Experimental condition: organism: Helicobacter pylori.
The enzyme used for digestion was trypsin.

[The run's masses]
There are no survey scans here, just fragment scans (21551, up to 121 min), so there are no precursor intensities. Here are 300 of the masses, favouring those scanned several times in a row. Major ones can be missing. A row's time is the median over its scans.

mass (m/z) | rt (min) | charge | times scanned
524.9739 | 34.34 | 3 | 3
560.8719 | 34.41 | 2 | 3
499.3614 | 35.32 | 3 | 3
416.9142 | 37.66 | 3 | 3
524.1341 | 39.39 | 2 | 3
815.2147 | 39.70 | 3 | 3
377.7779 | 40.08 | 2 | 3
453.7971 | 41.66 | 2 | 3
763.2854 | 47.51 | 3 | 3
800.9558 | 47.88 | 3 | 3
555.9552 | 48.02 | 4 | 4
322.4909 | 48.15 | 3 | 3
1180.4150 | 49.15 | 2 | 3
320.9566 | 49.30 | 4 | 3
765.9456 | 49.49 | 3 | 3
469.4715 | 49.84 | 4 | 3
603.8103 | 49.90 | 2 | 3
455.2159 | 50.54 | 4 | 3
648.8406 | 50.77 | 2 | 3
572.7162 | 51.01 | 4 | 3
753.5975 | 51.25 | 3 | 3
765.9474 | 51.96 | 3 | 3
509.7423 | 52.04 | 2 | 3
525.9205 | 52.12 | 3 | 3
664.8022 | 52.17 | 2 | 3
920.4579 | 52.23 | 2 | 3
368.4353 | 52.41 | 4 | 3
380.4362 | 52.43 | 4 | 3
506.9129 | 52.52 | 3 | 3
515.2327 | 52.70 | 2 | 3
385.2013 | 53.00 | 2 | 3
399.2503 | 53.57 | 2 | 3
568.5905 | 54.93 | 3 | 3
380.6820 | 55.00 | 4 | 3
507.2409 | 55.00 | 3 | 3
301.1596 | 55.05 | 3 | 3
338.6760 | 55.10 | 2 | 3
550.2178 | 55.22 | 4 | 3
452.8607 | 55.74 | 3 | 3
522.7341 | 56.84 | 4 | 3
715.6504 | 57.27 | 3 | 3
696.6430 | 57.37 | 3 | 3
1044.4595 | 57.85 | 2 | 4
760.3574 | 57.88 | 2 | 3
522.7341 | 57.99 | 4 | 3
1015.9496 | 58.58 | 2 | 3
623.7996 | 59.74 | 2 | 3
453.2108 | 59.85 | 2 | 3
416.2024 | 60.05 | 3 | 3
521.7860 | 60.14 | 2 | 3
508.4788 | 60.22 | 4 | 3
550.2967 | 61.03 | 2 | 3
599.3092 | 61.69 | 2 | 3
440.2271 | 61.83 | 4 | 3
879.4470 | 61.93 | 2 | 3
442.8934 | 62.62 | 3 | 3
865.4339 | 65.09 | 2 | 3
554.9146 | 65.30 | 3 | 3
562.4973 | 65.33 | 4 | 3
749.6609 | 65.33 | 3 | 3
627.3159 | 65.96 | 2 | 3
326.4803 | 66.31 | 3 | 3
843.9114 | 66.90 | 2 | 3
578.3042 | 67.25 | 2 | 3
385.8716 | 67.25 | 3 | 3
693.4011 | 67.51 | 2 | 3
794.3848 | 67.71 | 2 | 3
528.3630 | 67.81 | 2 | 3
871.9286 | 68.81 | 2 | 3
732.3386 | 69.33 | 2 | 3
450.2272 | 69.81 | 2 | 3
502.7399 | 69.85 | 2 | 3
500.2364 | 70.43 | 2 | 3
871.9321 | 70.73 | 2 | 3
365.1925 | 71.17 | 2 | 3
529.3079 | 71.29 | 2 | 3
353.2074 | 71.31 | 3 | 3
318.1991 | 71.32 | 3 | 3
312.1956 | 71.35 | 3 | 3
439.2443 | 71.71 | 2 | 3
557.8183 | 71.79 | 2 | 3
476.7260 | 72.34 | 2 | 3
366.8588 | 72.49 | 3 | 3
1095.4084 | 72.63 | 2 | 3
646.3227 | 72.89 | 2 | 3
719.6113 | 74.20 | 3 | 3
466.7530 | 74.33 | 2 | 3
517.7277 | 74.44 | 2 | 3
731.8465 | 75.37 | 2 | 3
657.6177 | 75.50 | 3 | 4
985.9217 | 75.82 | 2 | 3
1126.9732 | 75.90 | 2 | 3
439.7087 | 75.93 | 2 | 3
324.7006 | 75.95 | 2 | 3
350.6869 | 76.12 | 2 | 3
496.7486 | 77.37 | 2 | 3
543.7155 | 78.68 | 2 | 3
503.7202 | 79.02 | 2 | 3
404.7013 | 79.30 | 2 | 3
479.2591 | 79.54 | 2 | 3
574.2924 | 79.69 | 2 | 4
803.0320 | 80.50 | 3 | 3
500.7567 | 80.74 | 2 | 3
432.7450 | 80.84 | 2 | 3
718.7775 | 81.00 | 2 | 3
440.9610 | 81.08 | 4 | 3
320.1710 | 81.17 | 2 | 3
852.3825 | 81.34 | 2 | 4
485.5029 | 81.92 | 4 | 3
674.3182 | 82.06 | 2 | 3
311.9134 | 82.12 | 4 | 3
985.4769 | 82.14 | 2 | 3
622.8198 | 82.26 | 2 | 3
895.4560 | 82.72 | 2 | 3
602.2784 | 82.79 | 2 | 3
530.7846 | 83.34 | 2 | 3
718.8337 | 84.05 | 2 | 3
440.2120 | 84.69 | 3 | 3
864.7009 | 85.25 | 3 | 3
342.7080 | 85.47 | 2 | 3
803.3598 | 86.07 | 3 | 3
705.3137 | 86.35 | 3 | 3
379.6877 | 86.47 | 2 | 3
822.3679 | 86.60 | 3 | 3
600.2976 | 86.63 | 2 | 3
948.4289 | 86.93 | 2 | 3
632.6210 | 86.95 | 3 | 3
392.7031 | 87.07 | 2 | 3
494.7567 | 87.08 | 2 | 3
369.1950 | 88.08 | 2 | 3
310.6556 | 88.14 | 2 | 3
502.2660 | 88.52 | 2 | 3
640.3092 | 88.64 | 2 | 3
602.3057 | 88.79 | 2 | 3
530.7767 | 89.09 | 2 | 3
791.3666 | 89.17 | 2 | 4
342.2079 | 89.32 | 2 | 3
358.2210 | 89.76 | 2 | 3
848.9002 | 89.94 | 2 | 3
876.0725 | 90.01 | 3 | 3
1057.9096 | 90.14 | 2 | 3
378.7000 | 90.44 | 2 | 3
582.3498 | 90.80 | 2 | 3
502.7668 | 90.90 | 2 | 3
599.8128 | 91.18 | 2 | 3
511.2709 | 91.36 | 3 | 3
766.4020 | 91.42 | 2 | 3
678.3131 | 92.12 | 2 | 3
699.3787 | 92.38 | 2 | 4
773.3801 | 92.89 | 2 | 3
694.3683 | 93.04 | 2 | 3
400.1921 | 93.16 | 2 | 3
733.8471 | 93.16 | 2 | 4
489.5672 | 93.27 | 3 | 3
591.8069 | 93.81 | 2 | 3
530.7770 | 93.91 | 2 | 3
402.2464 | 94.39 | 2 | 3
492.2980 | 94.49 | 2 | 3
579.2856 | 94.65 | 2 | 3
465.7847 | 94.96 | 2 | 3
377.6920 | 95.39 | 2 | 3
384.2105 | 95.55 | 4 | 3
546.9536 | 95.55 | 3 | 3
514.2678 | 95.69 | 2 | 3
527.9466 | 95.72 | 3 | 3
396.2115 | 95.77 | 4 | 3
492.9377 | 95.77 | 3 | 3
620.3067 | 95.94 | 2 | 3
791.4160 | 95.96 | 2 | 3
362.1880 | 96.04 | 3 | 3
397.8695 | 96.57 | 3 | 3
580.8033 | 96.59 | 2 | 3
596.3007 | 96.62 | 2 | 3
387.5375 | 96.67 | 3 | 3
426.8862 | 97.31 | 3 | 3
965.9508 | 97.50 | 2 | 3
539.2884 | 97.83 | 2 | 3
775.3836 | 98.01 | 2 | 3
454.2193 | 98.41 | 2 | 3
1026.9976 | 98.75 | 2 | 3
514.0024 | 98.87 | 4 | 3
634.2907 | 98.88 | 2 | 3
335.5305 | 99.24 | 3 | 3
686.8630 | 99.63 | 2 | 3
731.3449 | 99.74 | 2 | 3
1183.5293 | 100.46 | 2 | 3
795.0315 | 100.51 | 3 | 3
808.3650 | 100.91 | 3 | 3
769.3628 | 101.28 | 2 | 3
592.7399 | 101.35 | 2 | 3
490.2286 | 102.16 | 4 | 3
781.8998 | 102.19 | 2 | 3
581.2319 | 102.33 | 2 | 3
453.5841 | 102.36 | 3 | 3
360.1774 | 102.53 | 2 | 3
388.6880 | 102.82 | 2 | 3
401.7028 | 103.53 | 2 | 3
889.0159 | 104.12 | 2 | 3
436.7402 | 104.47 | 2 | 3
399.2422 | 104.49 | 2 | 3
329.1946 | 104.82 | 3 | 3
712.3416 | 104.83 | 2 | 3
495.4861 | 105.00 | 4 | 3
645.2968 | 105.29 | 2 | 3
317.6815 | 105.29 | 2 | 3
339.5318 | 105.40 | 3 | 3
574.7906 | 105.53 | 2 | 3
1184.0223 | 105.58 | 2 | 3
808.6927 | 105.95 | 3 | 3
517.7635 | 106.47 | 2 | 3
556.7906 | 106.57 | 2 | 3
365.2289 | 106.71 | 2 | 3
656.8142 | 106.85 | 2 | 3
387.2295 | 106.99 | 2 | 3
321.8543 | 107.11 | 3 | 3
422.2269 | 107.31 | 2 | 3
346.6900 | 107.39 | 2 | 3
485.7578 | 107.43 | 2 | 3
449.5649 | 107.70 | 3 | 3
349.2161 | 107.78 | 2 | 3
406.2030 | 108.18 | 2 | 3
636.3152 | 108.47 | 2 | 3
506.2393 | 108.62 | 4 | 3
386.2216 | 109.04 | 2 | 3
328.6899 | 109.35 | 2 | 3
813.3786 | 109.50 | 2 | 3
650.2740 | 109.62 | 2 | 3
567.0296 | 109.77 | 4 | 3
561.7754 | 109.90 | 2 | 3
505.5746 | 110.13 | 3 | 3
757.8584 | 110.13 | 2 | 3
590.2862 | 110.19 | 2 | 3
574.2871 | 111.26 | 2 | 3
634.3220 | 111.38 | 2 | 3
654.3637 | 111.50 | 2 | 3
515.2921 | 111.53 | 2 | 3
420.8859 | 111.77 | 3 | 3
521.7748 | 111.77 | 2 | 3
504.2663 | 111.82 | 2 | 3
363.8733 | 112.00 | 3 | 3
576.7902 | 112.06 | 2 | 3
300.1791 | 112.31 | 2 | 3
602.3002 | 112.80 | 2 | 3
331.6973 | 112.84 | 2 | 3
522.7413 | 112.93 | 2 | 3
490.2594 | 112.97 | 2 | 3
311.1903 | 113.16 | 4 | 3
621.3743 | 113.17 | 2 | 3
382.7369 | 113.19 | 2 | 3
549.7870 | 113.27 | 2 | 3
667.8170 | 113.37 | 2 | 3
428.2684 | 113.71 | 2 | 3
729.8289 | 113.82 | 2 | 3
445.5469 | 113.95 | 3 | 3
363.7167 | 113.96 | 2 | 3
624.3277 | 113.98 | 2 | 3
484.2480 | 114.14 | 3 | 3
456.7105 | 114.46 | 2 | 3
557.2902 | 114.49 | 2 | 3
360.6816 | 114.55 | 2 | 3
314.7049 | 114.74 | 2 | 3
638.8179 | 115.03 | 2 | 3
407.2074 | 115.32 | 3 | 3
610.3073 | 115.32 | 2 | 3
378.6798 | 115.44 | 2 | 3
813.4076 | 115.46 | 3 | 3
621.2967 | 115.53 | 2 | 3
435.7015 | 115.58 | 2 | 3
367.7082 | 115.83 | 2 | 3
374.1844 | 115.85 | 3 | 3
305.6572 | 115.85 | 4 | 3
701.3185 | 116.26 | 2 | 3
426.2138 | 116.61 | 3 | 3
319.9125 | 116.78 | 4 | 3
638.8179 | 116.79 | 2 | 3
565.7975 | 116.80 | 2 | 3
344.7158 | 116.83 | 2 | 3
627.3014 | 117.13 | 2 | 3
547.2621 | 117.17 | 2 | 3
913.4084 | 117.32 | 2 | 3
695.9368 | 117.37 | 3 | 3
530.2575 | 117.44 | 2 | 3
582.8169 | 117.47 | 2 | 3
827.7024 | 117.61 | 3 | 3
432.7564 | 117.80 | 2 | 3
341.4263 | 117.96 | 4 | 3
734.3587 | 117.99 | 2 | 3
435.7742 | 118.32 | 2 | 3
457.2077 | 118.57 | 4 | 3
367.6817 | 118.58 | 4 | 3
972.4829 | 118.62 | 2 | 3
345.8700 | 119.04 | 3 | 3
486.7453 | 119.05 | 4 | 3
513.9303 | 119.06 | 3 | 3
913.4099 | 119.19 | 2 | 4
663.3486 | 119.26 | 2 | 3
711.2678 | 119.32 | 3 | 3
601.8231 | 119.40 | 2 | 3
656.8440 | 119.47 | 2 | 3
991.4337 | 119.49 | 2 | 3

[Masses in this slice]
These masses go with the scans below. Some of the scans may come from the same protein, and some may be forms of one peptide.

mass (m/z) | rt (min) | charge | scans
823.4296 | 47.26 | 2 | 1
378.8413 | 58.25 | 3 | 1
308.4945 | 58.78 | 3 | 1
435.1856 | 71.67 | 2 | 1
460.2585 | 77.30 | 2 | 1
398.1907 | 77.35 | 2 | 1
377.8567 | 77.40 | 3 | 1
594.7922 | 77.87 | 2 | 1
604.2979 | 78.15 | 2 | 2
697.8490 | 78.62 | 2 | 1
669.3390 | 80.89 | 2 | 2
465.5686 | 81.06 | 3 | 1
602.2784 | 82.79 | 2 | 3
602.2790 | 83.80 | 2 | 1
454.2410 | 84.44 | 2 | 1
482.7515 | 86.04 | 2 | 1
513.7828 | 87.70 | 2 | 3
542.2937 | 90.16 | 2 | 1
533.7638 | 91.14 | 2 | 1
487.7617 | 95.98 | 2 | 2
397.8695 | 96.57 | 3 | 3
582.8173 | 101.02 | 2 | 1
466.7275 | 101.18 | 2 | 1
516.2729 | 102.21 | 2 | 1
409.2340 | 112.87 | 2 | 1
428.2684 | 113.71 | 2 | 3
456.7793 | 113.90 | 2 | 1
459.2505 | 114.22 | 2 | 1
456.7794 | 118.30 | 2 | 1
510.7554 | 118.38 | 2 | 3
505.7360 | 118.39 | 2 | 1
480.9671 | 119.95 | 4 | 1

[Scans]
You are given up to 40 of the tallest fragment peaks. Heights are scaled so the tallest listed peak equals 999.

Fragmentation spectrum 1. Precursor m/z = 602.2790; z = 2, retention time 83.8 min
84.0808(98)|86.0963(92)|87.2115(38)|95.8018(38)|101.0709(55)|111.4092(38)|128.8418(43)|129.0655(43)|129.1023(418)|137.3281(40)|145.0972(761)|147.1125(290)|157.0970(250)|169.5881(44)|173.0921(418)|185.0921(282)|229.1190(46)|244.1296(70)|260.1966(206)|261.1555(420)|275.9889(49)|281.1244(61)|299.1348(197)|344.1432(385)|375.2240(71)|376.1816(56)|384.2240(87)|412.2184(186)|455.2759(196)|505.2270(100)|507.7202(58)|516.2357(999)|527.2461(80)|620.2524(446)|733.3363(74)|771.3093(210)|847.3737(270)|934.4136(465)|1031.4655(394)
ID: TAPSNIDEDNK - 99%
Protein: Small ribosomal subunit protein uS3 (rpsC, P56010)
Ions assigned: y1 +K (147.11), y2 +N (261.16), y3 +D (376.18), y4 +E (505.23), y5 +D (620.25), y6 +I (733.34), y7 +N (847.37), y8 +S (934.41), y9 +P (1031.47), y9^2 (516.24), b2 +TA (173.09), y1-18 (129.10), y2-17 (244.13), y9-17^2 (507.72), a2 (145.10), internal PS-28 (157.10), internal PS (185.09), internal ID (229.12), internal PSN-18 (281.12), internal PSN (299.13), internal PSNI (412.22), internal PSNID (527.25), immonium K-17 (84.08), immonium L/I (86.10)

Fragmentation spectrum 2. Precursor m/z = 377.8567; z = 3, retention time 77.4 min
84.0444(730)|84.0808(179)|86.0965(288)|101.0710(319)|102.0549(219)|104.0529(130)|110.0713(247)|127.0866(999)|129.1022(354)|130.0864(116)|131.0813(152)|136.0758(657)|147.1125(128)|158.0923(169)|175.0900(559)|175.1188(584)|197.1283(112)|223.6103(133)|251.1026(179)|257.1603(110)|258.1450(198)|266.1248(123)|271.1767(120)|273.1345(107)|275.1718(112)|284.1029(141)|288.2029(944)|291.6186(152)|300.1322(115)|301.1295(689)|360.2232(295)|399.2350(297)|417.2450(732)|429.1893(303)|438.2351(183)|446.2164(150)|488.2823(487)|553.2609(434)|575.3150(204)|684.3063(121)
ID: YHQQSAEIR - 99%
Protein: 5'-nucleotidase, lipoprotein e(P4) family (HGK51_06145, A0ABD7CDB6)
Ions assigned: y1 +R (175.12), y2 +I (288.20), y3 +E (417.25), y4 +A (488.28), y5 +S (575.32), b2 +YH (301.13), b3 +Q (429.19), y1-17 (158.09), y2-17 (271.18), y3-18 (399.24), a2 (273.13), internal HQ (266.12), immonium E-18 (84.04), immonium L/I (86.10), immonium Q (101.07), immonium E (102.05), immonium H (110.07), immonium Y (136.08)

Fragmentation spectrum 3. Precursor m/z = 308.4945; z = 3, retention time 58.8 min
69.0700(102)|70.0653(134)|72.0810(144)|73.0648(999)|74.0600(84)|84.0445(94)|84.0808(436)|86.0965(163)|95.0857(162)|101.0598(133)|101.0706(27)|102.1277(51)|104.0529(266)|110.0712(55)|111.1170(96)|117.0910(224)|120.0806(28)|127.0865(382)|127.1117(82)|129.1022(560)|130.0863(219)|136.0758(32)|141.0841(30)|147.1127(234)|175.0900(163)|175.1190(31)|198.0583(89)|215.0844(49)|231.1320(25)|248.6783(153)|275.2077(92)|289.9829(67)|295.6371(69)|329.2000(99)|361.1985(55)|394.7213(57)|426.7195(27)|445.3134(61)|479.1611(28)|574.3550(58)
ID: AMM(+15.99)EAVKK - 98%
Protein: Putative peptidyl-prolyl cis-trans isomerase HP_0175 (HP_0175, P56112) (or a close relative)
Ions assigned: y1 +K (147.11), y1^2 (74.06), y2 +K (275.21), y4 +AV (445.31), y5 +E (574.36), y6^2 +M(+15.99) (361.20), y7^2 +M (426.72), b4 (479.16), y1-18 (129.10), y1-17 (130.09), y6-64^2 (329.20), y7-64^2 (394.72), a2 (175.09), immonium V (72.08), immonium E-18 (84.04), immonium K-17 (84.08), immonium M (104.05)

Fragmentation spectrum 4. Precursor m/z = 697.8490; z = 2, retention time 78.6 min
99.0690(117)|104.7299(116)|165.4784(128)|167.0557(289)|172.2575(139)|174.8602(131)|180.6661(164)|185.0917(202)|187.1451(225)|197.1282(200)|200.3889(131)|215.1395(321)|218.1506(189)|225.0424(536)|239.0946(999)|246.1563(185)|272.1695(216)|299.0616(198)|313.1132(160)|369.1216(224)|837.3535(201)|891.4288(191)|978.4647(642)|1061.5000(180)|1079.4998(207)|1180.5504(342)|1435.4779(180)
ID: ITTTSNTTYH(+57.02)AK - 35%
Protein: Pyridine nucleotide-disulfide oxidoreductase (B0X41_06280, A0AB36KC76), if the peptide is right
Ions assigned: y2 +AK (218.15), y7 (891.43), y8 +S (978.46), y9 +T (1079.50), y10 +T (1180.55), b2 +IT (215.14), y9-18 (1061.50), b2-18 (197.13), a2 (187.15)

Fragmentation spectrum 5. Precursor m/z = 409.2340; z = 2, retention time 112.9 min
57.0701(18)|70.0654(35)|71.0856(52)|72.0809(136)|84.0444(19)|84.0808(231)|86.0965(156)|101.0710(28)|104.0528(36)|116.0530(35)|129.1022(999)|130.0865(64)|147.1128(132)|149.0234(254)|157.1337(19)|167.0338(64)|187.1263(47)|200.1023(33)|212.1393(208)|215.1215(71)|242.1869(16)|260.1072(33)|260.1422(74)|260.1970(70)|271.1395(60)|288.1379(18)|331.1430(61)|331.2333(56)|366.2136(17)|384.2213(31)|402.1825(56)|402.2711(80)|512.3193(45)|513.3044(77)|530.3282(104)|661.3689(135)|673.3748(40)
ID: (+57.02)-VMQAALK - 85%
Protein: Small ribosomal subunit protein uS3 (rpsC, P56010)
Ions assigned: y1 +K (147.11), y2 +L (260.20), y3 +A (331.23), y4 +A (402.27), y5 +Q (530.33), y6 +M (661.37), b2 +(+57.02)-VM (288.14), y1-17 (130.09), y2-18 (242.19), y5-17 (513.30), a1 (129.10), a2 (260.14), internal QA (200.10), internal MQ (260.11), internal QAA (271.14), internal MQA (331.14), internal QAAL (384.22), internal MQAA (402.18), immonium V (72.08), immonium Q-17 (84.04), immonium K-17 (84.08), immonium L/I (86.10), immonium Q (101.07), immonium M (104.05)

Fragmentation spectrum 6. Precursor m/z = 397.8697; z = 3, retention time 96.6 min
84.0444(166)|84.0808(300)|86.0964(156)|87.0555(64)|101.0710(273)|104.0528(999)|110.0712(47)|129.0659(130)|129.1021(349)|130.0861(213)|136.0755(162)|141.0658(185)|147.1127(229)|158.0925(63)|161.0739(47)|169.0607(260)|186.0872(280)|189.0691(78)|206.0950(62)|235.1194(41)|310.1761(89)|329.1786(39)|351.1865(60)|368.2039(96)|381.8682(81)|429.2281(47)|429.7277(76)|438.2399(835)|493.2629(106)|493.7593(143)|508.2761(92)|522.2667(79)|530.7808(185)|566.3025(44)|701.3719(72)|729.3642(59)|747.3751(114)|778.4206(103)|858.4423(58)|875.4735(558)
ID: MGQPNRPTYK - 99%
Protein: a variant or close relative of Pyridine nucleotide-disulfide oxidoreductase (B0X41_06280, A0AB36KC76)
Ions assigned: y1 +K (147.11), y2 +Y (310.18), y4 +PT (508.28), y6 +NR (778.42), y7 +P (875.47), y7^2 (438.24), y9^2 +GQ (530.78), b2 +MG (189.07), y1-18 (129.10), y1-17 (130.09), y7-17 (858.44), y7-17^2 (429.73), y8-18^2 (493.26), y8-17^2 (493.76), y9-17^2 (522.27), a2 (161.07), internal GQ-28 (158.09), internal GQ (186.09), internal PNR (368.20), internal PNRPT (566.30), internal PNRPTY (729.36), immonium Q-17 (84.04), immonium K-17 (84.08), immonium N (87.06), immonium Q (101.07), immonium M (104.05), immonium Y (136.08)

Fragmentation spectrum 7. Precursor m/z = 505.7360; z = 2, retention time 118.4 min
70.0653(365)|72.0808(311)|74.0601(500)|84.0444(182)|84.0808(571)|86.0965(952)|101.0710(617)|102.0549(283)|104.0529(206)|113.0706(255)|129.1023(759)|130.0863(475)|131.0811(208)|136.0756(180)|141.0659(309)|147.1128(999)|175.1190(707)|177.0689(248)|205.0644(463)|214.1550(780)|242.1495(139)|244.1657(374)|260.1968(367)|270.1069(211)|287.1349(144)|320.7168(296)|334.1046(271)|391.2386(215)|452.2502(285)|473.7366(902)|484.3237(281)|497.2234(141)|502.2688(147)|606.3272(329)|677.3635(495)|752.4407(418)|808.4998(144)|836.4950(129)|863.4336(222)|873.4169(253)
ID: M(+15.99)GEASQMLK - 99%
Protein: OorB subunit of 2-oxoglutarate:acceptor oxidoreductase (oorB, O68229)
Ions assigned: y1 +K (147.11), y2 +L (260.20), y3 +M (391.24), y5 +SQ (606.33), y6 +A (677.36), y8 +GE (863.43), b2 +M(+15.99)G (205.06), b3 +E (334.10), y1-18 (129.10), y1-17 (130.09), y4-17 (502.27), b2-64 (141.07), b3-64 (270.11), a2 (177.07), prec-64^2 (473.74), prec-17^2 (497.22), internal ASQ (287.13), immonium E-18 (84.04), immonium K-17 (84.08), immonium L/I (86.10), immonium Q (101.07), immonium E (102.05), immonium M (104.05)

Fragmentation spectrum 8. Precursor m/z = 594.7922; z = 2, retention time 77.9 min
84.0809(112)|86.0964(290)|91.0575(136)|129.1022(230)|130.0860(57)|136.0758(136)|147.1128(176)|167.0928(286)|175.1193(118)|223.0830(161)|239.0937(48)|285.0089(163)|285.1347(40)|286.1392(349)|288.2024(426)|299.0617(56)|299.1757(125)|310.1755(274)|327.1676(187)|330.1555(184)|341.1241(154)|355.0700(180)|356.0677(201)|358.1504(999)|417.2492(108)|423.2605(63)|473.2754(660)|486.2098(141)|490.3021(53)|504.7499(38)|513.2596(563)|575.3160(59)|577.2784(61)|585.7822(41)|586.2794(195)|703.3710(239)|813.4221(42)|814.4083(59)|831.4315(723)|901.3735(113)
Against scan 2, this peptide measures about 57.02 Da heavier. The peaks in common include that scan's y1, y2, y3 and y5. Moved by the same mass: scan 2's b2 to 358.15, b3 to 486.21.
ID: YH(+57.02)QQSAEIR - 75%
Protein: 5'-nucleotidase, lipoprotein e(P4) family (HGK51_06145, A0ABD7CDB6), if the peptide is right
Ions assigned: y1 +R (175.12), y2 +I (288.20), y3 +E (417.25), y5 +SA (575.32), y6 +Q (703.37), y7 +Q (831.43), y8^2 +H(+57.02) (513.26), b2 +YH(+57.02) (358.15), b3 +Q (486.21), b7 (901.37), y7-18 (813.42), y7-17 (814.41), y8-17^2 (504.75), a2 (330.16), prec-18^2 (585.78), prec-17^2 (586.28), immonium L/I (86.10), immonium Y (136.08)

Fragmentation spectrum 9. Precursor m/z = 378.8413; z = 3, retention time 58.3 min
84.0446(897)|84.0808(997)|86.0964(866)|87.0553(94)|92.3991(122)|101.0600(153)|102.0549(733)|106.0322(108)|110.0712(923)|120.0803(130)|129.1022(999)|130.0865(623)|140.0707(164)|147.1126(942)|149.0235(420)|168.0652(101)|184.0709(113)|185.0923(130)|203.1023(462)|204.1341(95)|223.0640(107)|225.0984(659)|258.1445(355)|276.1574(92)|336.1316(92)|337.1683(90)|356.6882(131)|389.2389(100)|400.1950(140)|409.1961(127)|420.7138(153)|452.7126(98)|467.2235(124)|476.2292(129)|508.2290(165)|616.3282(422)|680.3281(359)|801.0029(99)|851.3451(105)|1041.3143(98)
ID: TESHSGM(+15.99)LEK - 50% / TESHSGM(+15.99)IEK - 50%
Protein: Pyridine nucleotide-disulfide oxidoreductase (B0X41_06280, A0AB36KC76)
Ions assigned (first sequence): y1 +K (147.11), y2 +E (276.16), y3 +L (389.24), y6 +SGM(+15.99) (680.33), y7^2 +H (409.20), y8^2 +S (452.71), y1-18 (129.10), y1-17 (130.09), y2-18 (258.14), y6-64 (616.33), y7-18^2 (400.20), y8-64^2 (420.71), y9-18^2 (508.23), a2 (203.10), internal SH (225.10), immonium E-18 (84.04), immonium K-17 (84.08), immonium L/I (86.10), immonium E (102.05), immonium H (110.07)

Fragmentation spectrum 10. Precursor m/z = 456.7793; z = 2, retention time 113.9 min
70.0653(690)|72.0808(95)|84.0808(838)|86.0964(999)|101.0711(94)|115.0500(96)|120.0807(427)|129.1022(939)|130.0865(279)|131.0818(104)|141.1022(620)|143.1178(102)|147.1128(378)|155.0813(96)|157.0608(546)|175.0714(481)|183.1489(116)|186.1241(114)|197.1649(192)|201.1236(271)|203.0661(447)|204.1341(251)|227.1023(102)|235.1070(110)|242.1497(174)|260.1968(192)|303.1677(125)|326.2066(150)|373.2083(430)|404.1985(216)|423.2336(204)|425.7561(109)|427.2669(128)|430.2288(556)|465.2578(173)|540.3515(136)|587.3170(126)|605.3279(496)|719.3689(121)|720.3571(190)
ID: unassigned

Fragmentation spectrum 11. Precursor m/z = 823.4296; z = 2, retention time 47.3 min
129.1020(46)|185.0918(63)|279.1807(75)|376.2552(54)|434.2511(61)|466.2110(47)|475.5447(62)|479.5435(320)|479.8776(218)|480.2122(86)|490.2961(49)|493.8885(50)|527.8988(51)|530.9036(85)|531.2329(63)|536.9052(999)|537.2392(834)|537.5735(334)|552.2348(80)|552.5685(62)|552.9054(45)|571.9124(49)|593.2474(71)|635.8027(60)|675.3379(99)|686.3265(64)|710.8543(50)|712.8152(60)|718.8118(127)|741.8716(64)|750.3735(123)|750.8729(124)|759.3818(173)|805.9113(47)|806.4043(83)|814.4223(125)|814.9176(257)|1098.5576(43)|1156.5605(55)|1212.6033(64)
ID: KPAHNANNATHNTKK - 99%
Protein: Putative peptidyl-prolyl cis-trans isomerase HP_0175 (HP_0175, P56112)
Ions assigned: y3 +TKK (376.26), y4 +N (490.30), y10 (1098.56), y11 +N (1212.60), y12^2 +H (675.34), y13^2 +A (710.85), y14^2 +P (759.38), b4 (434.25), b11 (1156.56), b12^2 +N (635.80), b13^2 +T (686.33), b14^2 +K (750.37), y1-18 (129.10), y14-17^2 (750.87), b3-18 (279.18), b14-17^2 (741.87), prec-18^2 (814.42), prec-17^2 (814.92)

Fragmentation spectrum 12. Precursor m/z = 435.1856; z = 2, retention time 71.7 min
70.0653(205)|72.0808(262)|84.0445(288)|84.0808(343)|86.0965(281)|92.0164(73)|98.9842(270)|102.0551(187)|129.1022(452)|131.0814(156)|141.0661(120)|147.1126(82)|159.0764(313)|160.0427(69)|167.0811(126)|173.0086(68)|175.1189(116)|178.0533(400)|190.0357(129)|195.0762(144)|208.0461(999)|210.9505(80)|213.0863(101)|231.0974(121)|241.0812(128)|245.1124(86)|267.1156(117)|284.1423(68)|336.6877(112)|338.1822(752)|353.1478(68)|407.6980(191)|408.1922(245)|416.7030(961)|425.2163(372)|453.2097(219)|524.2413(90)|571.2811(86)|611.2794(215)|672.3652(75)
ID: EESADYR - 99%
Protein: Aspartyl/glutamyl-tRNA(Asn/Gln) amidotransferase subunit B (gatB, O25372)
Ions assigned: y1 +R (175.12), y2 +Y (338.18), y3 +D (453.21), y4 +A (524.24), y5 +S (611.28), b2-18 (241.08), a1 (102.06), a2 (231.10), immonium E-18 (84.04)

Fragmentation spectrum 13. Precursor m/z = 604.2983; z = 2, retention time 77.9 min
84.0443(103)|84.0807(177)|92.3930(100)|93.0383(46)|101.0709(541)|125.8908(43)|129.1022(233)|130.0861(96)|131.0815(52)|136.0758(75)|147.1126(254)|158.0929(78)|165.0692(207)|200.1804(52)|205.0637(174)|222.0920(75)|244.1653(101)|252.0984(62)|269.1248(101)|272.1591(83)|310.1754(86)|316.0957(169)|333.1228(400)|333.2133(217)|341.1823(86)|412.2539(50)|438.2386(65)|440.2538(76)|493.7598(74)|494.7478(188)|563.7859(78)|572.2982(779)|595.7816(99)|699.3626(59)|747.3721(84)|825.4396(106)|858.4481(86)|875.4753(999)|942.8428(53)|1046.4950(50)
Relative to scan 6, the neutral mass is about 15.99 Da heavier. Recurring here: that scan's y1, y2, y7 and y7^2. Moved by the same mass: that scan's b2 to 205.06.
ID: M(+15.99)GQPNRPTYK - 90%
Protein: a variant or close relative of Pyridine nucleotide-disulfide oxidoreductase (B0X41_06280, A0AB36KC76)
Ions assigned: y1 +K (147.11), y2 +Y (310.18), y7 (875.48), y7^2 (438.24), b2 +M(+15.99)G (205.06), b3 +Q (333.12), y1-18 (129.10), y1-17 (130.09), y7-17 (858.45), y8-17^2 (493.76), b3-64 (269.12), b3-17 (316.10), prec-64^2 (572.30), prec-17^2 (595.78), immonium Q-17 (84.04), immonium K-17 (84.08), immonium Q (101.07), immonium Y (136.08)

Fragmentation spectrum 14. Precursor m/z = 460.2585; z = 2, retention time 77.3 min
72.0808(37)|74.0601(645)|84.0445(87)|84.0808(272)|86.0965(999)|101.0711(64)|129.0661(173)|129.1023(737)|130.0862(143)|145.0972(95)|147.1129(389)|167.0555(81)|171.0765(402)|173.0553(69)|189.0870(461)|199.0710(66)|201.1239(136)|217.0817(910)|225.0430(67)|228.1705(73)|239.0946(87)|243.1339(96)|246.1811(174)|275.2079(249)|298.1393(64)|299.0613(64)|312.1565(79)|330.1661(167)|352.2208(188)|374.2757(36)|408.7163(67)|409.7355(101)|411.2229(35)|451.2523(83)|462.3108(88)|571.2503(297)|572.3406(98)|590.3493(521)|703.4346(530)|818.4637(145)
ID: TDIESVKK - 85%
Protein: Pyridine nucleotide-disulfide oxidoreductase (B0X41_06280, A0AB36KC76)
Ions assigned: y1 +K (147.11), y2 +K (275.21), y3 +V (374.28), y5 +ES (590.35), y6 +I (703.43), y6^2 (352.22), y7 +D (818.46), y7^2 (409.74), b2 +TD (217.08), b3 +I (330.17), y1-18 (129.10), y1-17 (130.09), y5-18 (572.34), b2-18 (199.07), b3-18 (312.16), a1 (74.06), a2 (189.09), prec-18^2 (451.25), internal VK (228.17), internal IE (243.13), immonium V (72.08), immonium E-18 (84.04), immonium K-17 (84.08), immonium L/I (86.10)

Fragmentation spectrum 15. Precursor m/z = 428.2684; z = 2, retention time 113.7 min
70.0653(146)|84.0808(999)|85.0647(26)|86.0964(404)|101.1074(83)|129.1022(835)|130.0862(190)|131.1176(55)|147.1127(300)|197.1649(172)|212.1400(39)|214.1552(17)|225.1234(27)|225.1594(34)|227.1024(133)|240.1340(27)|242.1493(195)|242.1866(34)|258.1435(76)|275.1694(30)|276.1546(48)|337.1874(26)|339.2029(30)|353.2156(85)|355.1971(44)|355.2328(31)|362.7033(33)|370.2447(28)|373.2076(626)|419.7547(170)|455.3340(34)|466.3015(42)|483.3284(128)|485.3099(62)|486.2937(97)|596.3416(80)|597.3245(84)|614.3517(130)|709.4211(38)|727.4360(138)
ID: KIQIPEK - 99%
Protein: a variant or close relative of Putative peptidyl-prolyl cis-trans isomerase HP_0175 (HP_0175, P56112)
Ions assigned: y1 +K (147.11), y2 +E (276.15), y3 +P (373.21), y4 +I (486.29), y5 +Q (614.35), y6 +I (727.44), b2 +KI (242.19), b3 +Q (370.24), b4 +I (483.33), b6 +PE (709.42), y1-18 (129.10), y1-17 (130.09), y2-18 (258.14), y3-18 (355.20), y5-18 (596.34), y5-17 (597.32), b2-17 (225.16), b3-17 (353.22), b4-17 (466.30), a1 (101.11), a4 (455.33), prec-17^2 (419.75), internal IQ-28 (214.16), internal PE (227.10), internal IQ (242.15), internal QIP (339.20), internal IQI (355.23), immonium P (70.07), immonium K-17 (84.08), immonium L/I (86.10)

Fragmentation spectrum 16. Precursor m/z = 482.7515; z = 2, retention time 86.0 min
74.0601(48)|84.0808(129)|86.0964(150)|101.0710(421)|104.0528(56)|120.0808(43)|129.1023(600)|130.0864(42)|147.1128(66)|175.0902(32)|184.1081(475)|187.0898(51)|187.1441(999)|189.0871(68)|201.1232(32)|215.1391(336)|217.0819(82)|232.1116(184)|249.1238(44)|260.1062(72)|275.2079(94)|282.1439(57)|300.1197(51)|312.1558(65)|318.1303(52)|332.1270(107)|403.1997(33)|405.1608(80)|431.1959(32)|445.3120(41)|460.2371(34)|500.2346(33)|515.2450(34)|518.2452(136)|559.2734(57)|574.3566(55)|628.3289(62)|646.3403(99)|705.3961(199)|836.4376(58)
Compared with scan 3, the neutral mass is about 41.03 Da heavier. The peaks in common include scan 3's y1, y2, y4 and y5.
ID: (+57.02)-AMMEAVKK - 70%
Protein: Putative peptidyl-prolyl cis-trans isomerase HP_0175 (HP_0175, P56112) (or a close relative), if the peptide is right
Ions assigned: y1 +K (147.11), y2 +K (275.21), y4 +AV (445.31), y5 +E (574.36), y6 +M (705.40), y7 +M (836.44), b2 +(+57.02)-AM (260.11), y1-18 (129.10), y1-17 (130.09), a1 (101.07), a2 (232.11), internal MEA (332.13), internal MEAV (431.20), immonium K-17 (84.08), immonium M (104.05)

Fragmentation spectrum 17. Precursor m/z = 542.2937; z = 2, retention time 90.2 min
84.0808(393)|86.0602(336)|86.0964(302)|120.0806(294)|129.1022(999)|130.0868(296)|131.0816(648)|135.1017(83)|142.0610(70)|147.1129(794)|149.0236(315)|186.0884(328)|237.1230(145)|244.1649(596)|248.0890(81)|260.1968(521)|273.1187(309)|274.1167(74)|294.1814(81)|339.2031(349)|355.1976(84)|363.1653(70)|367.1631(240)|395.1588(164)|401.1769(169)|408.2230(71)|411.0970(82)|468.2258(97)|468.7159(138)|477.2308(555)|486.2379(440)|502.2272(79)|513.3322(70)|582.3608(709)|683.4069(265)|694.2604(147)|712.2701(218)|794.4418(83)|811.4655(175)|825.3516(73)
ID: (+57.02)-TNQTPIQPK - 70%
Protein: DUF874 family protein (HPKE_03110, A0A7G1HNC6), if the peptide is right
Ions assigned: y1 +K (147.11), y2 +P (244.16), y5 +PIQ (582.36), y6 +T (683.41), y7 +Q (811.47), b2 +(+57.02)-TN (273.12), b3 +Q (401.18), b4 +T (502.23), y1-18 (129.10), y1-17 (130.09), y3-17 (355.20), y7-17 (794.44), a1 (131.08), internal PIQ (339.20), immonium K-17 (84.08), immonium L/I (86.10)

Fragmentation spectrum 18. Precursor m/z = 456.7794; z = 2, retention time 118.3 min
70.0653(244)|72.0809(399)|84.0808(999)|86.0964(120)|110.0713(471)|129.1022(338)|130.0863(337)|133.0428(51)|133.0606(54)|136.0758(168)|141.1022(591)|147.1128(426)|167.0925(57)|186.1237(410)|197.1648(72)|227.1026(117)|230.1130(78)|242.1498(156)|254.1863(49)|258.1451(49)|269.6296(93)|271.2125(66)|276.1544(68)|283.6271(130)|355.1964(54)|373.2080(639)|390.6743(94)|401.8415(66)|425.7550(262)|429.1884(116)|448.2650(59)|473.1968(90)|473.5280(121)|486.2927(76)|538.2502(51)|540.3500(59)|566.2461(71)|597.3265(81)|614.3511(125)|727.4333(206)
Compared with scan 15, the neutral mass is about 57.02 Da heavier. Recurring here: scan 15's y1, y2, y3, y4, y5 and y6. Shifted by that mass: that scan's b4 to 540.35.
ID: (+57.02)-KIQIPEK - 65% / K(+57.02)IQIPEK - 20%
Protein: a variant or close relative of Putative peptidyl-prolyl cis-trans isomerase HP_0175 (HP_0175, P56112)
Ions assigned (first sequence): y1 +K (147.11), y2 +E (276.15), y3 +P (373.21), y4 +I (486.29), y5 +Q (614.35), y6 +I (727.43), b1 +(+57.02)-K (186.12), b4 +IQI (540.35), y1-18 (129.10), y1-17 (130.09), y2-18 (258.15), y3-18 (355.20), y5-17 (597.33), a2 (271.21), prec-17^2 (448.27), immonium P (70.07), immonium K-17 (84.08), immonium L/I (86.10)

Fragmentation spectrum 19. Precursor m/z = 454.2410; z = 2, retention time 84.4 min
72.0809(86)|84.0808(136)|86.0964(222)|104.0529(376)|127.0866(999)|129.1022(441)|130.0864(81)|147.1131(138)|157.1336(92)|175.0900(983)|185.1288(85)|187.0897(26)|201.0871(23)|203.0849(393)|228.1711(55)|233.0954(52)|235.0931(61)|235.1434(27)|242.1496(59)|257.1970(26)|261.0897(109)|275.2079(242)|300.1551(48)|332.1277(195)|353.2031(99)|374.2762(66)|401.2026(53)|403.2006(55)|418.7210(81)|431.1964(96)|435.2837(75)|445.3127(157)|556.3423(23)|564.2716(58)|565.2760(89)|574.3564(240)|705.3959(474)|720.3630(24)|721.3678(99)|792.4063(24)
Compared with scan 3, this peptide measures about 15.99 Da lighter. Recurring here: scan 3's y1, y2, y4 and y5. Moved by the same mass, divided by the ion's charge: scan 3's y6^2 to 353.20, y7^2 to 418.72.
ID: AMMEAVKK - 99%
Protein: Putative peptidyl-prolyl cis-trans isomerase HP_0175 (HP_0175, P56112) (or a close relative)
Ions assigned: y1 +K (147.11), y2 +K (275.21), y3 +V (374.28), y4 +A (445.31), y5 +E (574.36), y6 +M (705.40), y6^2 (353.20), y7^2 +M (418.72), b2 +AM (203.08), y1-18 (129.10), y1-17 (130.09), y2-18 (257.20), y5-18 (556.34), a2 (175.09), internal EA (201.09), internal VK (228.17), internal ME-28 (233.10), internal ME (261.09), internal EAV (300.16), internal MEA (332.13), internal MEAV (431.20), immonium V (72.08), immonium K-17 (84.08), immonium M (104.05)

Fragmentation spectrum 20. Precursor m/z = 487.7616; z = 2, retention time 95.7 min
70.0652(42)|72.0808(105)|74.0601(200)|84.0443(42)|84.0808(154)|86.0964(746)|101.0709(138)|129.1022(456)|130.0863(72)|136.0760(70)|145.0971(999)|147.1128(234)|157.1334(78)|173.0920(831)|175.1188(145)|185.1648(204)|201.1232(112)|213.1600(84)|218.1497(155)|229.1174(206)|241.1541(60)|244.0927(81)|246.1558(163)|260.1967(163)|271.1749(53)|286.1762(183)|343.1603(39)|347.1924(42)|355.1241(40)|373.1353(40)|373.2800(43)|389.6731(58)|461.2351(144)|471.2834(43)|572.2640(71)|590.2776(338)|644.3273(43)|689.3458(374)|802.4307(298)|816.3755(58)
ID: TALVENEAK - 99%
Protein: Putative peptidyl-prolyl cis-trans isomerase HP_0175 (HP_0175, P56112) (or a close relative)
Ions assigned: y1 +K (147.11), y2 +A (218.15), y3 +E (347.19), y4 +N (461.24), y5 +E (590.28), y6 +V (689.35), y7 +L (802.43), b2 +TA (173.09), b3 +L (286.18), y1-18 (129.10), y1-17 (130.09), y2-17 (201.12), y5-18 (572.26), a1 (74.06), a2 (145.10), internal LV-28 (185.16), internal LV (213.16), internal VE (229.12), internal EN (244.09), internal VEN (343.16), internal ENE-18 (355.12), internal ENE (373.14), immonium V (72.08), immonium E-18 (84.04), immonium K-17 (84.08), immonium L/I (86.10)

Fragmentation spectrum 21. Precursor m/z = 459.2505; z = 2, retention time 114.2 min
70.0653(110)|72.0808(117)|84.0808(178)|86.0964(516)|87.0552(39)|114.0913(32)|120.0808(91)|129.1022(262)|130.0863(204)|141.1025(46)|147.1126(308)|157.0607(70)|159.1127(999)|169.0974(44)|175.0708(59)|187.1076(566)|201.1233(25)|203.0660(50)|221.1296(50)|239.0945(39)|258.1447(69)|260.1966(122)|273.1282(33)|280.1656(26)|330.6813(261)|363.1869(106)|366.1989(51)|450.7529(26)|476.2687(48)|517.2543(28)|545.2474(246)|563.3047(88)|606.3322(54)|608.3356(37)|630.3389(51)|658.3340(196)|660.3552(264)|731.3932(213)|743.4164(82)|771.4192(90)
ID: SVAPSISEK - 99%
Protein: Pyrroline-5-carboxylate reductase (proC, A0ABD6QWS8)
Ions assigned: y1 +K (147.11), y3 +SE (363.19), y4 +I (476.27), y5 +S (563.30), y6 +P (660.36), y6^2 (330.68), y7 +A (731.39), y7^2 (366.20), b2 +SV (187.11), b3 +A (258.14), y1-18 (129.10), y1-17 (130.09), b2-18 (169.10), a2 (159.11), internal SI (201.12), immonium P (70.07), immonium V (72.08), immonium K-17 (84.08), immonium L/I (86.10)

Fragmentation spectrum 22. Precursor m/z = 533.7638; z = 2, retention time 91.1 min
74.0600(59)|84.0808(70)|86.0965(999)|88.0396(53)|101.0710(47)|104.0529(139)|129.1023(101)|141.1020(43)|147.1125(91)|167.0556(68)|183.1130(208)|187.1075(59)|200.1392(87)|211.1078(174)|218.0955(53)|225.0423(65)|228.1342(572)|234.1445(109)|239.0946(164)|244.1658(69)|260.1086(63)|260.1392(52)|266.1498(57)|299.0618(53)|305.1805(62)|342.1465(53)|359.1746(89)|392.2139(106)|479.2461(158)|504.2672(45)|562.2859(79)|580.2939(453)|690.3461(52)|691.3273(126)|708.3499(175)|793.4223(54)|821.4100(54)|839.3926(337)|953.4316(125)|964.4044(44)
ID: LNMQTSSASK - 99%
Protein: Aspartate carbamoyltransferase catalytic subunit (pyrB, O25716)
Ions assigned: y1 +K (147.11), y2 +S (234.14), y3 +A (305.18), y4 +S (392.21), y5 +S (479.25), y6 +T (580.29), y7 +Q (708.35), y8 +M (839.39), y9 +N (953.43), b2 +LN (228.13), b3 +M (359.17), y1-18 (129.10), y6-18 (562.29), y7-18 (690.35), y7-17 (691.33), b2-17 (211.11), b3-17 (342.15), a2 (200.14), internal MQ (260.11), immonium T (74.06), immonium K-17 (84.08), immonium L/I (86.10), immonium Q (101.07), immonium M (104.05)

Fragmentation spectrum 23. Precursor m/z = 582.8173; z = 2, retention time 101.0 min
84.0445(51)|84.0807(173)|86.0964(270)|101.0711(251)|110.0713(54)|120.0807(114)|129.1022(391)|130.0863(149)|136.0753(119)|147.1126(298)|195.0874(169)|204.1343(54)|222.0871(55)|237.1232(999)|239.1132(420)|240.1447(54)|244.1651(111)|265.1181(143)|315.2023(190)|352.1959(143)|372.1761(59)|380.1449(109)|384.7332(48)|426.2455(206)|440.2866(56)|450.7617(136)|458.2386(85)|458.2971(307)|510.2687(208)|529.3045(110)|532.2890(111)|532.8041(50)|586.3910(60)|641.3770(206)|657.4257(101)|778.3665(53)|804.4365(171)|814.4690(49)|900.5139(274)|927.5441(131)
ID: TYDQAKPTIK - 99%
Protein: a variant or close relative of Putative peptidyl-prolyl cis-trans isomerase HP_0175 (HP_0175, P56112)
Ions assigned: y1 +K (147.11), y4 +PTI (458.30), y5 +K (586.39), y6 +A (657.43), y8 +DQ (900.51), y8^2 (450.76), y9^2 +Y (532.29), b2 +TY (265.12), b3 +D (380.14), y1-18 (129.10), y1-17 (130.09), y4-18 (440.29), y7-17^2 (384.73), a2 (237.12), immonium Q-17 (84.04), immonium K-17 (84.08), immonium L/I (86.10), immonium Q (101.07), immonium Y (136.08)

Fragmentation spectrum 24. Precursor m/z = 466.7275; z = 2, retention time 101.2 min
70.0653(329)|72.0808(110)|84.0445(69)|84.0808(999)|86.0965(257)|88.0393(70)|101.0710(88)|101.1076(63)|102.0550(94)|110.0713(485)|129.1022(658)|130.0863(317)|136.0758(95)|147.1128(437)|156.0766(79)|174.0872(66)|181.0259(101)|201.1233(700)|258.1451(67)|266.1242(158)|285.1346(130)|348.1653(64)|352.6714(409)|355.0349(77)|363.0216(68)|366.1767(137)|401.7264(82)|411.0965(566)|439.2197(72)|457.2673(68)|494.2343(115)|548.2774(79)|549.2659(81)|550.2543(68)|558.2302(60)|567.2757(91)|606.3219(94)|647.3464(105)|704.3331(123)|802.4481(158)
ID: DLHQYEK - 95%
Protein: a variant or close relative of Oxygen-independent coproporphyrinogen III oxidase (hemN, O25376)
Ions assigned: y1 +K (147.11), y3 +YE (439.22), y4 +Q (567.28), y5 +H (704.33), y5^2 (352.67), b3 +DLH (366.18), b4 +Q (494.23), y1-18 (129.10), y1-17 (130.09), y2-18 (258.15), y4-18 (549.27), y4-17 (550.25), b3-18 (348.17), a1 (88.04), a2 (201.12), internal HQ (266.12), internal HQYE (558.23), immonium E-18 (84.04), immonium K-17 (84.08), immonium L/I (86.10), immonium Q (101.07), immonium K (101.11), immonium E (102.06), immonium H (110.07), immonium Y (136.08)

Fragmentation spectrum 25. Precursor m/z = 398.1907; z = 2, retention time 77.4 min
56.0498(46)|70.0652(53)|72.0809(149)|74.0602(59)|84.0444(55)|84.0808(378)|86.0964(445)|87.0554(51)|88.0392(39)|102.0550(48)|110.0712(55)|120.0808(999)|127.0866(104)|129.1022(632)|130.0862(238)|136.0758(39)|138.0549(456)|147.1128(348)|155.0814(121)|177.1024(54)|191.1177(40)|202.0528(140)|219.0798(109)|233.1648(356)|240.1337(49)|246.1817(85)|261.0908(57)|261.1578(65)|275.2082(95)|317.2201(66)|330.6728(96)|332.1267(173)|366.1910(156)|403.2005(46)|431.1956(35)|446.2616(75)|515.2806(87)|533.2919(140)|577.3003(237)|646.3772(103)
Against scan 3, this peptide measures about 128.09 Da lighter. Recurring here: that scan's y1. Shifted by that mass: scan 3's y4 to 317.22 (y3 here), y5 to 446.26 (y4 here).
ID: AM(+15.99)MEAVK - 99%
Protein: Putative peptidyl-prolyl cis-trans isomerase HP_0175 (HP_0175, P56112) (or a close relative)
Ions assigned: y1 +K (147.11), y2 +V (246.18), y3 +A (317.22), y4 +E (446.26), y5 +M (577.30), b2 +AM(+15.99) (219.08), y1-18 (129.10), y1-17 (130.09), b2-64 (155.08), prec-64^2 (366.19), immonium V (72.08), immonium E-18 (84.04), immonium K-17 (84.08), immonium E (102.06)

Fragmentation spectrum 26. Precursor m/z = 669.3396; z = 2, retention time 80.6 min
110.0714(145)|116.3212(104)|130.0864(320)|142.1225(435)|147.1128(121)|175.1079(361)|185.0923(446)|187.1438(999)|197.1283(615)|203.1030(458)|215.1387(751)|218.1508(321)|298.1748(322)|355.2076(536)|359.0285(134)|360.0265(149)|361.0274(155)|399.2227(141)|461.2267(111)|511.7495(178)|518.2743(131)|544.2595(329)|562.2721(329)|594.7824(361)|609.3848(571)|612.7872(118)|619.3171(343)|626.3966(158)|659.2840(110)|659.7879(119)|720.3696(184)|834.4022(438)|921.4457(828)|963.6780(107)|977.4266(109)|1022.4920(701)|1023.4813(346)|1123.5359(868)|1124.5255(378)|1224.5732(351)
ID: ITTTSNTTYHAK - 99%
Protein: Pyridine nucleotide-disulfide oxidoreductase (B0X41_06280, A0AB36KC76)
Ions assigned: y1 +K (147.11), y2 +A (218.15), y3 +H (355.21), y4 +Y (518.27), y5 +T (619.32), y6 +T (720.37), y7 +N (834.40), y8 +S (921.45), y8^2 (461.23), y9 +T (1022.49), y9^2 (511.75), y10 +T (1123.54), y10^2 (562.27), y11 +T (1224.57), y11^2 (612.79), b2 +IT (215.14), y1-17 (130.09), b2-18 (197.13), b3-18 (298.17), b4-18 (399.22), a2 (187.14), internal TT-28 (175.11), internal TT-18 (185.09), internal TT (203.10), immonium H (110.07)

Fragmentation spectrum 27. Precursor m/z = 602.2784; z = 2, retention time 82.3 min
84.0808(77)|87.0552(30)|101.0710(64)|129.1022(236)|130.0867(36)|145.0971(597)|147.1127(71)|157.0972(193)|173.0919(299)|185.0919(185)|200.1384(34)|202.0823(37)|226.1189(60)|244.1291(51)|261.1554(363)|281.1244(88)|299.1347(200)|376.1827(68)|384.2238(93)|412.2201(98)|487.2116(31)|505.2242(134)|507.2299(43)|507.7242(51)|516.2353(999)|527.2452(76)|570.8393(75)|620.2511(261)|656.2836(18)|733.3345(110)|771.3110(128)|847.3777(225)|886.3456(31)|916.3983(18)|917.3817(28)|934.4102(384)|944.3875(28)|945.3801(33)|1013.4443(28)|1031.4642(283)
The same precursor as scan 1, but 2 min earlier. The peaks in common include that scan's y3, y4, y5, y6, y7, y8, y9 and y9^2.
ID: TAPSNIDEDNK - 99%
Protein: Small ribosomal subunit protein uS3 (rpsC, P56010)
Ions assigned: y1 +K (147.11), y2 +N (261.16), y3 +D (376.18), y4 +E (505.22), y5 +D (620.25), y6 +I (733.33), y7 +N (847.38), y8 +S (934.41), y9 +P (1031.46), y9^2 (516.24), b2 +TA (173.09), y1-18 (129.10), y1-17 (130.09), y2-17 (244.13), y4-18 (487.21), y8-18 (916.40), y8-17 (917.38), y9-18 (1013.44), y9-18^2 (507.23), y9-17^2 (507.72), a2 (145.10), internal PS-28 (157.10), internal PS (185.09), internal SN (202.08), internal PSN-18 (281.12), internal PSN (299.13), internal PSNI (412.22), internal PSNID (527.25), internal PSNIDE (656.28), immonium K-17 (84.08), immonium N (87.06)

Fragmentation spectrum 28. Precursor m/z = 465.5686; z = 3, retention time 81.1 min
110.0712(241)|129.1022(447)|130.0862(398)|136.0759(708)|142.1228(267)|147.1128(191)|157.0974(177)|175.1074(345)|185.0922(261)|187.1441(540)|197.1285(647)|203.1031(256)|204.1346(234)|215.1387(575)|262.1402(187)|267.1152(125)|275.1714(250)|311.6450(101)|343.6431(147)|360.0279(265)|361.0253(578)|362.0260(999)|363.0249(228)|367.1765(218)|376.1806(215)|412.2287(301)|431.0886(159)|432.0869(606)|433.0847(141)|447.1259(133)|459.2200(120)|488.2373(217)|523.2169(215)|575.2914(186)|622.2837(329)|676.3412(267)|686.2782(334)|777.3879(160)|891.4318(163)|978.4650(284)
Compared with scan 26, the neutral mass is about 57.02 Da heavier. Shared peaks include that scan's b2 and y1. Shifted by that mass: that scan's y3 to 412.23, y4 to 575.29, y5 to 676.34, y6 to 777.39, y7 to 891.43.
ID: ITTTSNTTYH(+57.02)AK - 55%
Protein: Pyridine nucleotide-disulfide oxidoreductase (B0X41_06280, A0AB36KC76), if the peptide is right
Ions assigned: y1 +K (147.11), y3 +H(+57.02)A (412.23), y4 +Y (575.29), y5 +T (676.34), y6 +T (777.39), y7 +N (891.43), y8 +S (978.47), b2 +IT (215.14), y1-18 (129.10), y1-17 (130.09), b2-18 (197.13), a2 (187.14), immonium H (110.07), immonium Y (136.08)

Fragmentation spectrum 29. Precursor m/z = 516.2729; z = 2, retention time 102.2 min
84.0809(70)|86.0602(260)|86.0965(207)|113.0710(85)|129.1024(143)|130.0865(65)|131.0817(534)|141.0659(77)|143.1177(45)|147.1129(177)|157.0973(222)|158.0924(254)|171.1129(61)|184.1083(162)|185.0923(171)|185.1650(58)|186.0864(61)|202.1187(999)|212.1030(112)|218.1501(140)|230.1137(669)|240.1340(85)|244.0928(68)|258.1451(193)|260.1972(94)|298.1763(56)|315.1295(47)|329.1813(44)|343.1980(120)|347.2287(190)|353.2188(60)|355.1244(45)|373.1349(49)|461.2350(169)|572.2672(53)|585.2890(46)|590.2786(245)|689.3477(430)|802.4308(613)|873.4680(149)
Relative to scan 20, this peptide measures about 57.02 Da heavier. The peaks in common include that scan's y1, y2, y4, y5, y6 and y7. Shifted by that mass: that scan's b2 to 230.11, b3 to 343.20.
ID: (+57.02)-TALVENEAK - 85%
Protein: Putative peptidyl-prolyl cis-trans isomerase HP_0175 (HP_0175, P56112) (or a close relative)
Ions assigned: y1 +K (147.11), y2 +A (218.15), y4 +NE (461.24), y5 +E (590.28), y6 +V (689.35), y7 +L (802.43), y8 +A (873.47), b2 +(+57.02)-TA (230.11), b3 +L (343.20), y1-18 (129.10), y1-17 (130.09), y3-18 (329.18), y5-18 (572.27), b2-18 (212.10), a1 (131.08), a2 (202.12), internal EN (244.09), internal NEA (315.13), internal ENE-18 (355.12), internal ENE (373.13), immonium K-17 (84.08), immonium L/I (86.10)

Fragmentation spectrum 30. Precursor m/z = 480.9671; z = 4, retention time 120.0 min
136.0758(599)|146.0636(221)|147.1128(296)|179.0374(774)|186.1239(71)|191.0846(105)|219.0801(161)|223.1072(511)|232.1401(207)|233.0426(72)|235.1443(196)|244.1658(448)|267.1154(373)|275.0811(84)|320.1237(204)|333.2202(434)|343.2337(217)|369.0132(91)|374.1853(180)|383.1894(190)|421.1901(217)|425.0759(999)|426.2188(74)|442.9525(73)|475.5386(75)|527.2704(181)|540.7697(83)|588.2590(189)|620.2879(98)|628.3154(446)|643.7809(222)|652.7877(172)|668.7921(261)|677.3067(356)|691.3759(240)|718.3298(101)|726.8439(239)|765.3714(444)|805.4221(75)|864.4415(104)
ID: MSSYVNC(+57.02)NTVHTTH(+57.02)GR - 75%
Protein: OorB subunit of 2-oxoglutarate:acceptor oxidoreductase (oorB, O68229), if the peptide is right
Ions assigned: y2 +GR (232.14), y3 +H(+57.02) (426.22), y4 +T (527.27), y5 +T (628.32), y6 +H (765.37), y6^2 (383.19), y7 +V (864.44), y10^2 +C(+57.02)NT (620.29), y11^2 +N (677.31), y12^2 +V (726.84), b2 +MS (219.08), y6-18^2 (374.19), y11-17^2 (668.79), y12-17^2 (718.33), a2 (191.08), immonium Y (136.08)

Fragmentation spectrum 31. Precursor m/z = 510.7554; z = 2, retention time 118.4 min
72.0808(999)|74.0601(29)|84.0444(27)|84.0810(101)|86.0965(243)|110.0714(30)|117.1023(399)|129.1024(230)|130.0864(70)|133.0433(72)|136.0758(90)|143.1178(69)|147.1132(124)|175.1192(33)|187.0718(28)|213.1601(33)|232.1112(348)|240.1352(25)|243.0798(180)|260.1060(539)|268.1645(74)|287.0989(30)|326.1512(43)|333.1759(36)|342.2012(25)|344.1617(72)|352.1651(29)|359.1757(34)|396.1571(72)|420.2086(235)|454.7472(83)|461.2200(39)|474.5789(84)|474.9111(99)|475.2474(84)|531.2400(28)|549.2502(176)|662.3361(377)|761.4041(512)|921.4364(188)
ID: VC(+57.02)VIESGEK - 99%
Protein: 3-dehydroquinate synthase (aroB, A0AB74KM75)
Ions assigned: y1 +K (147.11), y3 +GE (333.18), y4 +S (420.21), y5 +E (549.25), y6 +I (662.34), y7 +V (761.40), y8 +C(+57.02) (921.44), y8^2 (461.22), b2 +VC(+57.02) (260.11), b3 +V (359.18), y1-18 (129.10), y1-17 (130.09), y5-18 (531.24), a2 (232.11), internal GE (187.07), internal VI (213.16), internal VIE (342.20), immonium V (72.08), immonium E-18 (84.04), immonium K-17 (84.08), immonium L/I (86.10), immonium C(cam) (133.04)

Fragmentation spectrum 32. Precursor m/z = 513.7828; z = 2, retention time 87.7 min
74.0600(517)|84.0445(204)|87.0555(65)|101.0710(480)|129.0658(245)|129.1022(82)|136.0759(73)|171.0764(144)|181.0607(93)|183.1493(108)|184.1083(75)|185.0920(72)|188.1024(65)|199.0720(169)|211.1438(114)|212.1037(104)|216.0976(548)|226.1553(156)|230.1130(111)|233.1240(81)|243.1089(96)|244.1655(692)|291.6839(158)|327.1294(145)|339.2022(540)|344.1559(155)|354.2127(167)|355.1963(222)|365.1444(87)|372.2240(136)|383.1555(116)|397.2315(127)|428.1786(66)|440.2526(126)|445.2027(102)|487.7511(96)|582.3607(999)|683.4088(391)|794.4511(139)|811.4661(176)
ID: TNQTPIQPK - 99%
Protein: DUF874 family protein (HPKE_03110, A0A7G1HNC6)
Ions assigned: y2 +PK (244.17), y3 +Q (372.22), y5 +PI (582.36), y5^2 (291.68), y6 +T (683.41), y7 +Q (811.47), b2 +TN (216.10), b3 +Q (344.16), b4 +T (445.20), y1-18 (129.10), y2-18 (226.16), y3-18 (354.21), y3-17 (355.20), y7-18^2 (397.23), b2-17 (199.07), b3-17 (327.13), b4-17 (428.18), a1 (74.06), a2 (188.10), internal PI-28 (183.15), internal PI (211.14), internal QT-18 (212.10), internal QT (230.11), internal NQ (243.11), internal PIQ (339.20), internal QTPI (440.25), immonium Q-17 (84.04), immonium N (87.06), immonium Q (101.07)

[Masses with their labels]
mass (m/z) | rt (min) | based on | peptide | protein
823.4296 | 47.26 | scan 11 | KPAHNANNATHNTKK | HP_0175
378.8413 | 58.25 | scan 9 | TESHSGM(+15.99)LEK (I or L uncertain) | Pyridine nucleotide-disulfide oxidoreductase (A0AB36KC76)
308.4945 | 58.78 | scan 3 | AMM(+15.99)EAVKK | HP_0175 (or a close relative)
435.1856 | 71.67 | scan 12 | EESADYR | gatB
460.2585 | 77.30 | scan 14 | TDIESVKK | Pyridine nucleotide-disulfide oxidoreductase (A0AB36KC76)
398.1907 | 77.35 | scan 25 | AM(+15.99)MEAVK | HP_0175 (or a close relative)
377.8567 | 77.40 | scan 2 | YHQQSAEIR | 5'-nucleotidase, lipoprotein e(P4) family (A0ABD7CDB6)
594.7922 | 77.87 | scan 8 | YH(+57.02)QQSAEIR (uncertain) | 5'-nucleotidase, lipoprotein e(P4) family (A0ABD7CDB6), if the peptide is right
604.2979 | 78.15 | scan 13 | M(+15.99)GQPNRPTYK | a variant or close relative of Pyridine nucleotide-disulfide oxidoreductase (A0AB36KC76)
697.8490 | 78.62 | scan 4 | ITTTSNTTYH(+57.02)AK (only a guess) | Pyridine nucleotide-disulfide oxidoreductase (A0AB36KC76), if the peptide is right
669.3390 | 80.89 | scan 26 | ITTTSNTTYHAK | Pyridine nucleotide-disulfide oxidoreductase (A0AB36KC76)
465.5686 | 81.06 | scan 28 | ITTTSNTTYH(+57.02)AK (uncertain) | Pyridine nucleotide-disulfide oxidoreductase (A0AB36KC76), if the peptide is right
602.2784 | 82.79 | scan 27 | TAPSNIDEDNK | rpsC
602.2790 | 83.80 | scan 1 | TAPSNIDEDNK | rpsC
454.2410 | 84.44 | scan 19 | AMMEAVKK | HP_0175 (or a close relative)
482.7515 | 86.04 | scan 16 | (+57.02)-AMMEAVKK (uncertain) | HP_0175 (or a close relative), if the peptide is right
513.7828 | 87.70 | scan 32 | TNQTPIQPK | DUF874 family protein (A0A7G1HNC6)
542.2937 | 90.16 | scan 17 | (+57.02)-TNQTPIQPK (uncertain) | DUF874 family protein (A0A7G1HNC6), if the peptide is right
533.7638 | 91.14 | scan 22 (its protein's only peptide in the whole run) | LNMQTSSASK | pyrB (rests on one peptide)
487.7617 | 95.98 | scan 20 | TALVENEAK | HP_0175 (or a close relative)
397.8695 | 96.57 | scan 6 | MGQPNRPTYK | a variant or close relative of Pyridine nucleotide-disulfide oxidoreductase (A0AB36KC76)
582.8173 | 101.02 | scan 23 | TYDQAKPTIK | a variant or close relative of HP_0175
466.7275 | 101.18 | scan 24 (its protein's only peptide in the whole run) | DLHQYEK | a variant or close relative of hemN (rests on one peptide)
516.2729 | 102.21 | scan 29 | (+57.02)-TALVENEAK | HP_0175 (or a close relative)
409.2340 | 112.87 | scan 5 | (+57.02)-VMQAALK | rpsC
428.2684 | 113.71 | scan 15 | KIQIPEK | a variant or close relative of HP_0175
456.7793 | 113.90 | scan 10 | unlabelled | -
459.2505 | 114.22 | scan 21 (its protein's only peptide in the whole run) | SVAPSISEK | proC (rests on one peptide)
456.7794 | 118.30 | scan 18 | (+57.02)-KIQIPEK (site uncertain) | a variant or close relative of HP_0175
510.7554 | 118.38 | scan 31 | VC(+57.02)VIESGEK | aroB
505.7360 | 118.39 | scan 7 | M(+15.99)GEASQMLK | oorB
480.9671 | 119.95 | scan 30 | MSSYVNC(+57.02)NTVHTTH(+57.02)GR (uncertain) | oorB, if the peptide is right

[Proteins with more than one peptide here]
- Scans 1, 5 and 27: 2 peptides of Small ribosomal subunit protein uS3 (rpsC, P56010). These scans cover residues 28-38 and 137-143 of its 234 residues.
- Scans 3, 11, 15, 18, 19, 20, 23, 25 and 29: 6 peptides of Putative peptidyl-prolyl cis-trans isomerase HP_0175 (HP_0175, P56112) or of its close relatives. Scan 16 may belong here too.
- Scans 6, 9, 13, 14 and 26: 4 peptides of Pyridine nucleotide-disulfide oxidoreductase (B0X41_06280, A0AB36KC76) or of its close relatives. Scans 4 and 28 may belong here too.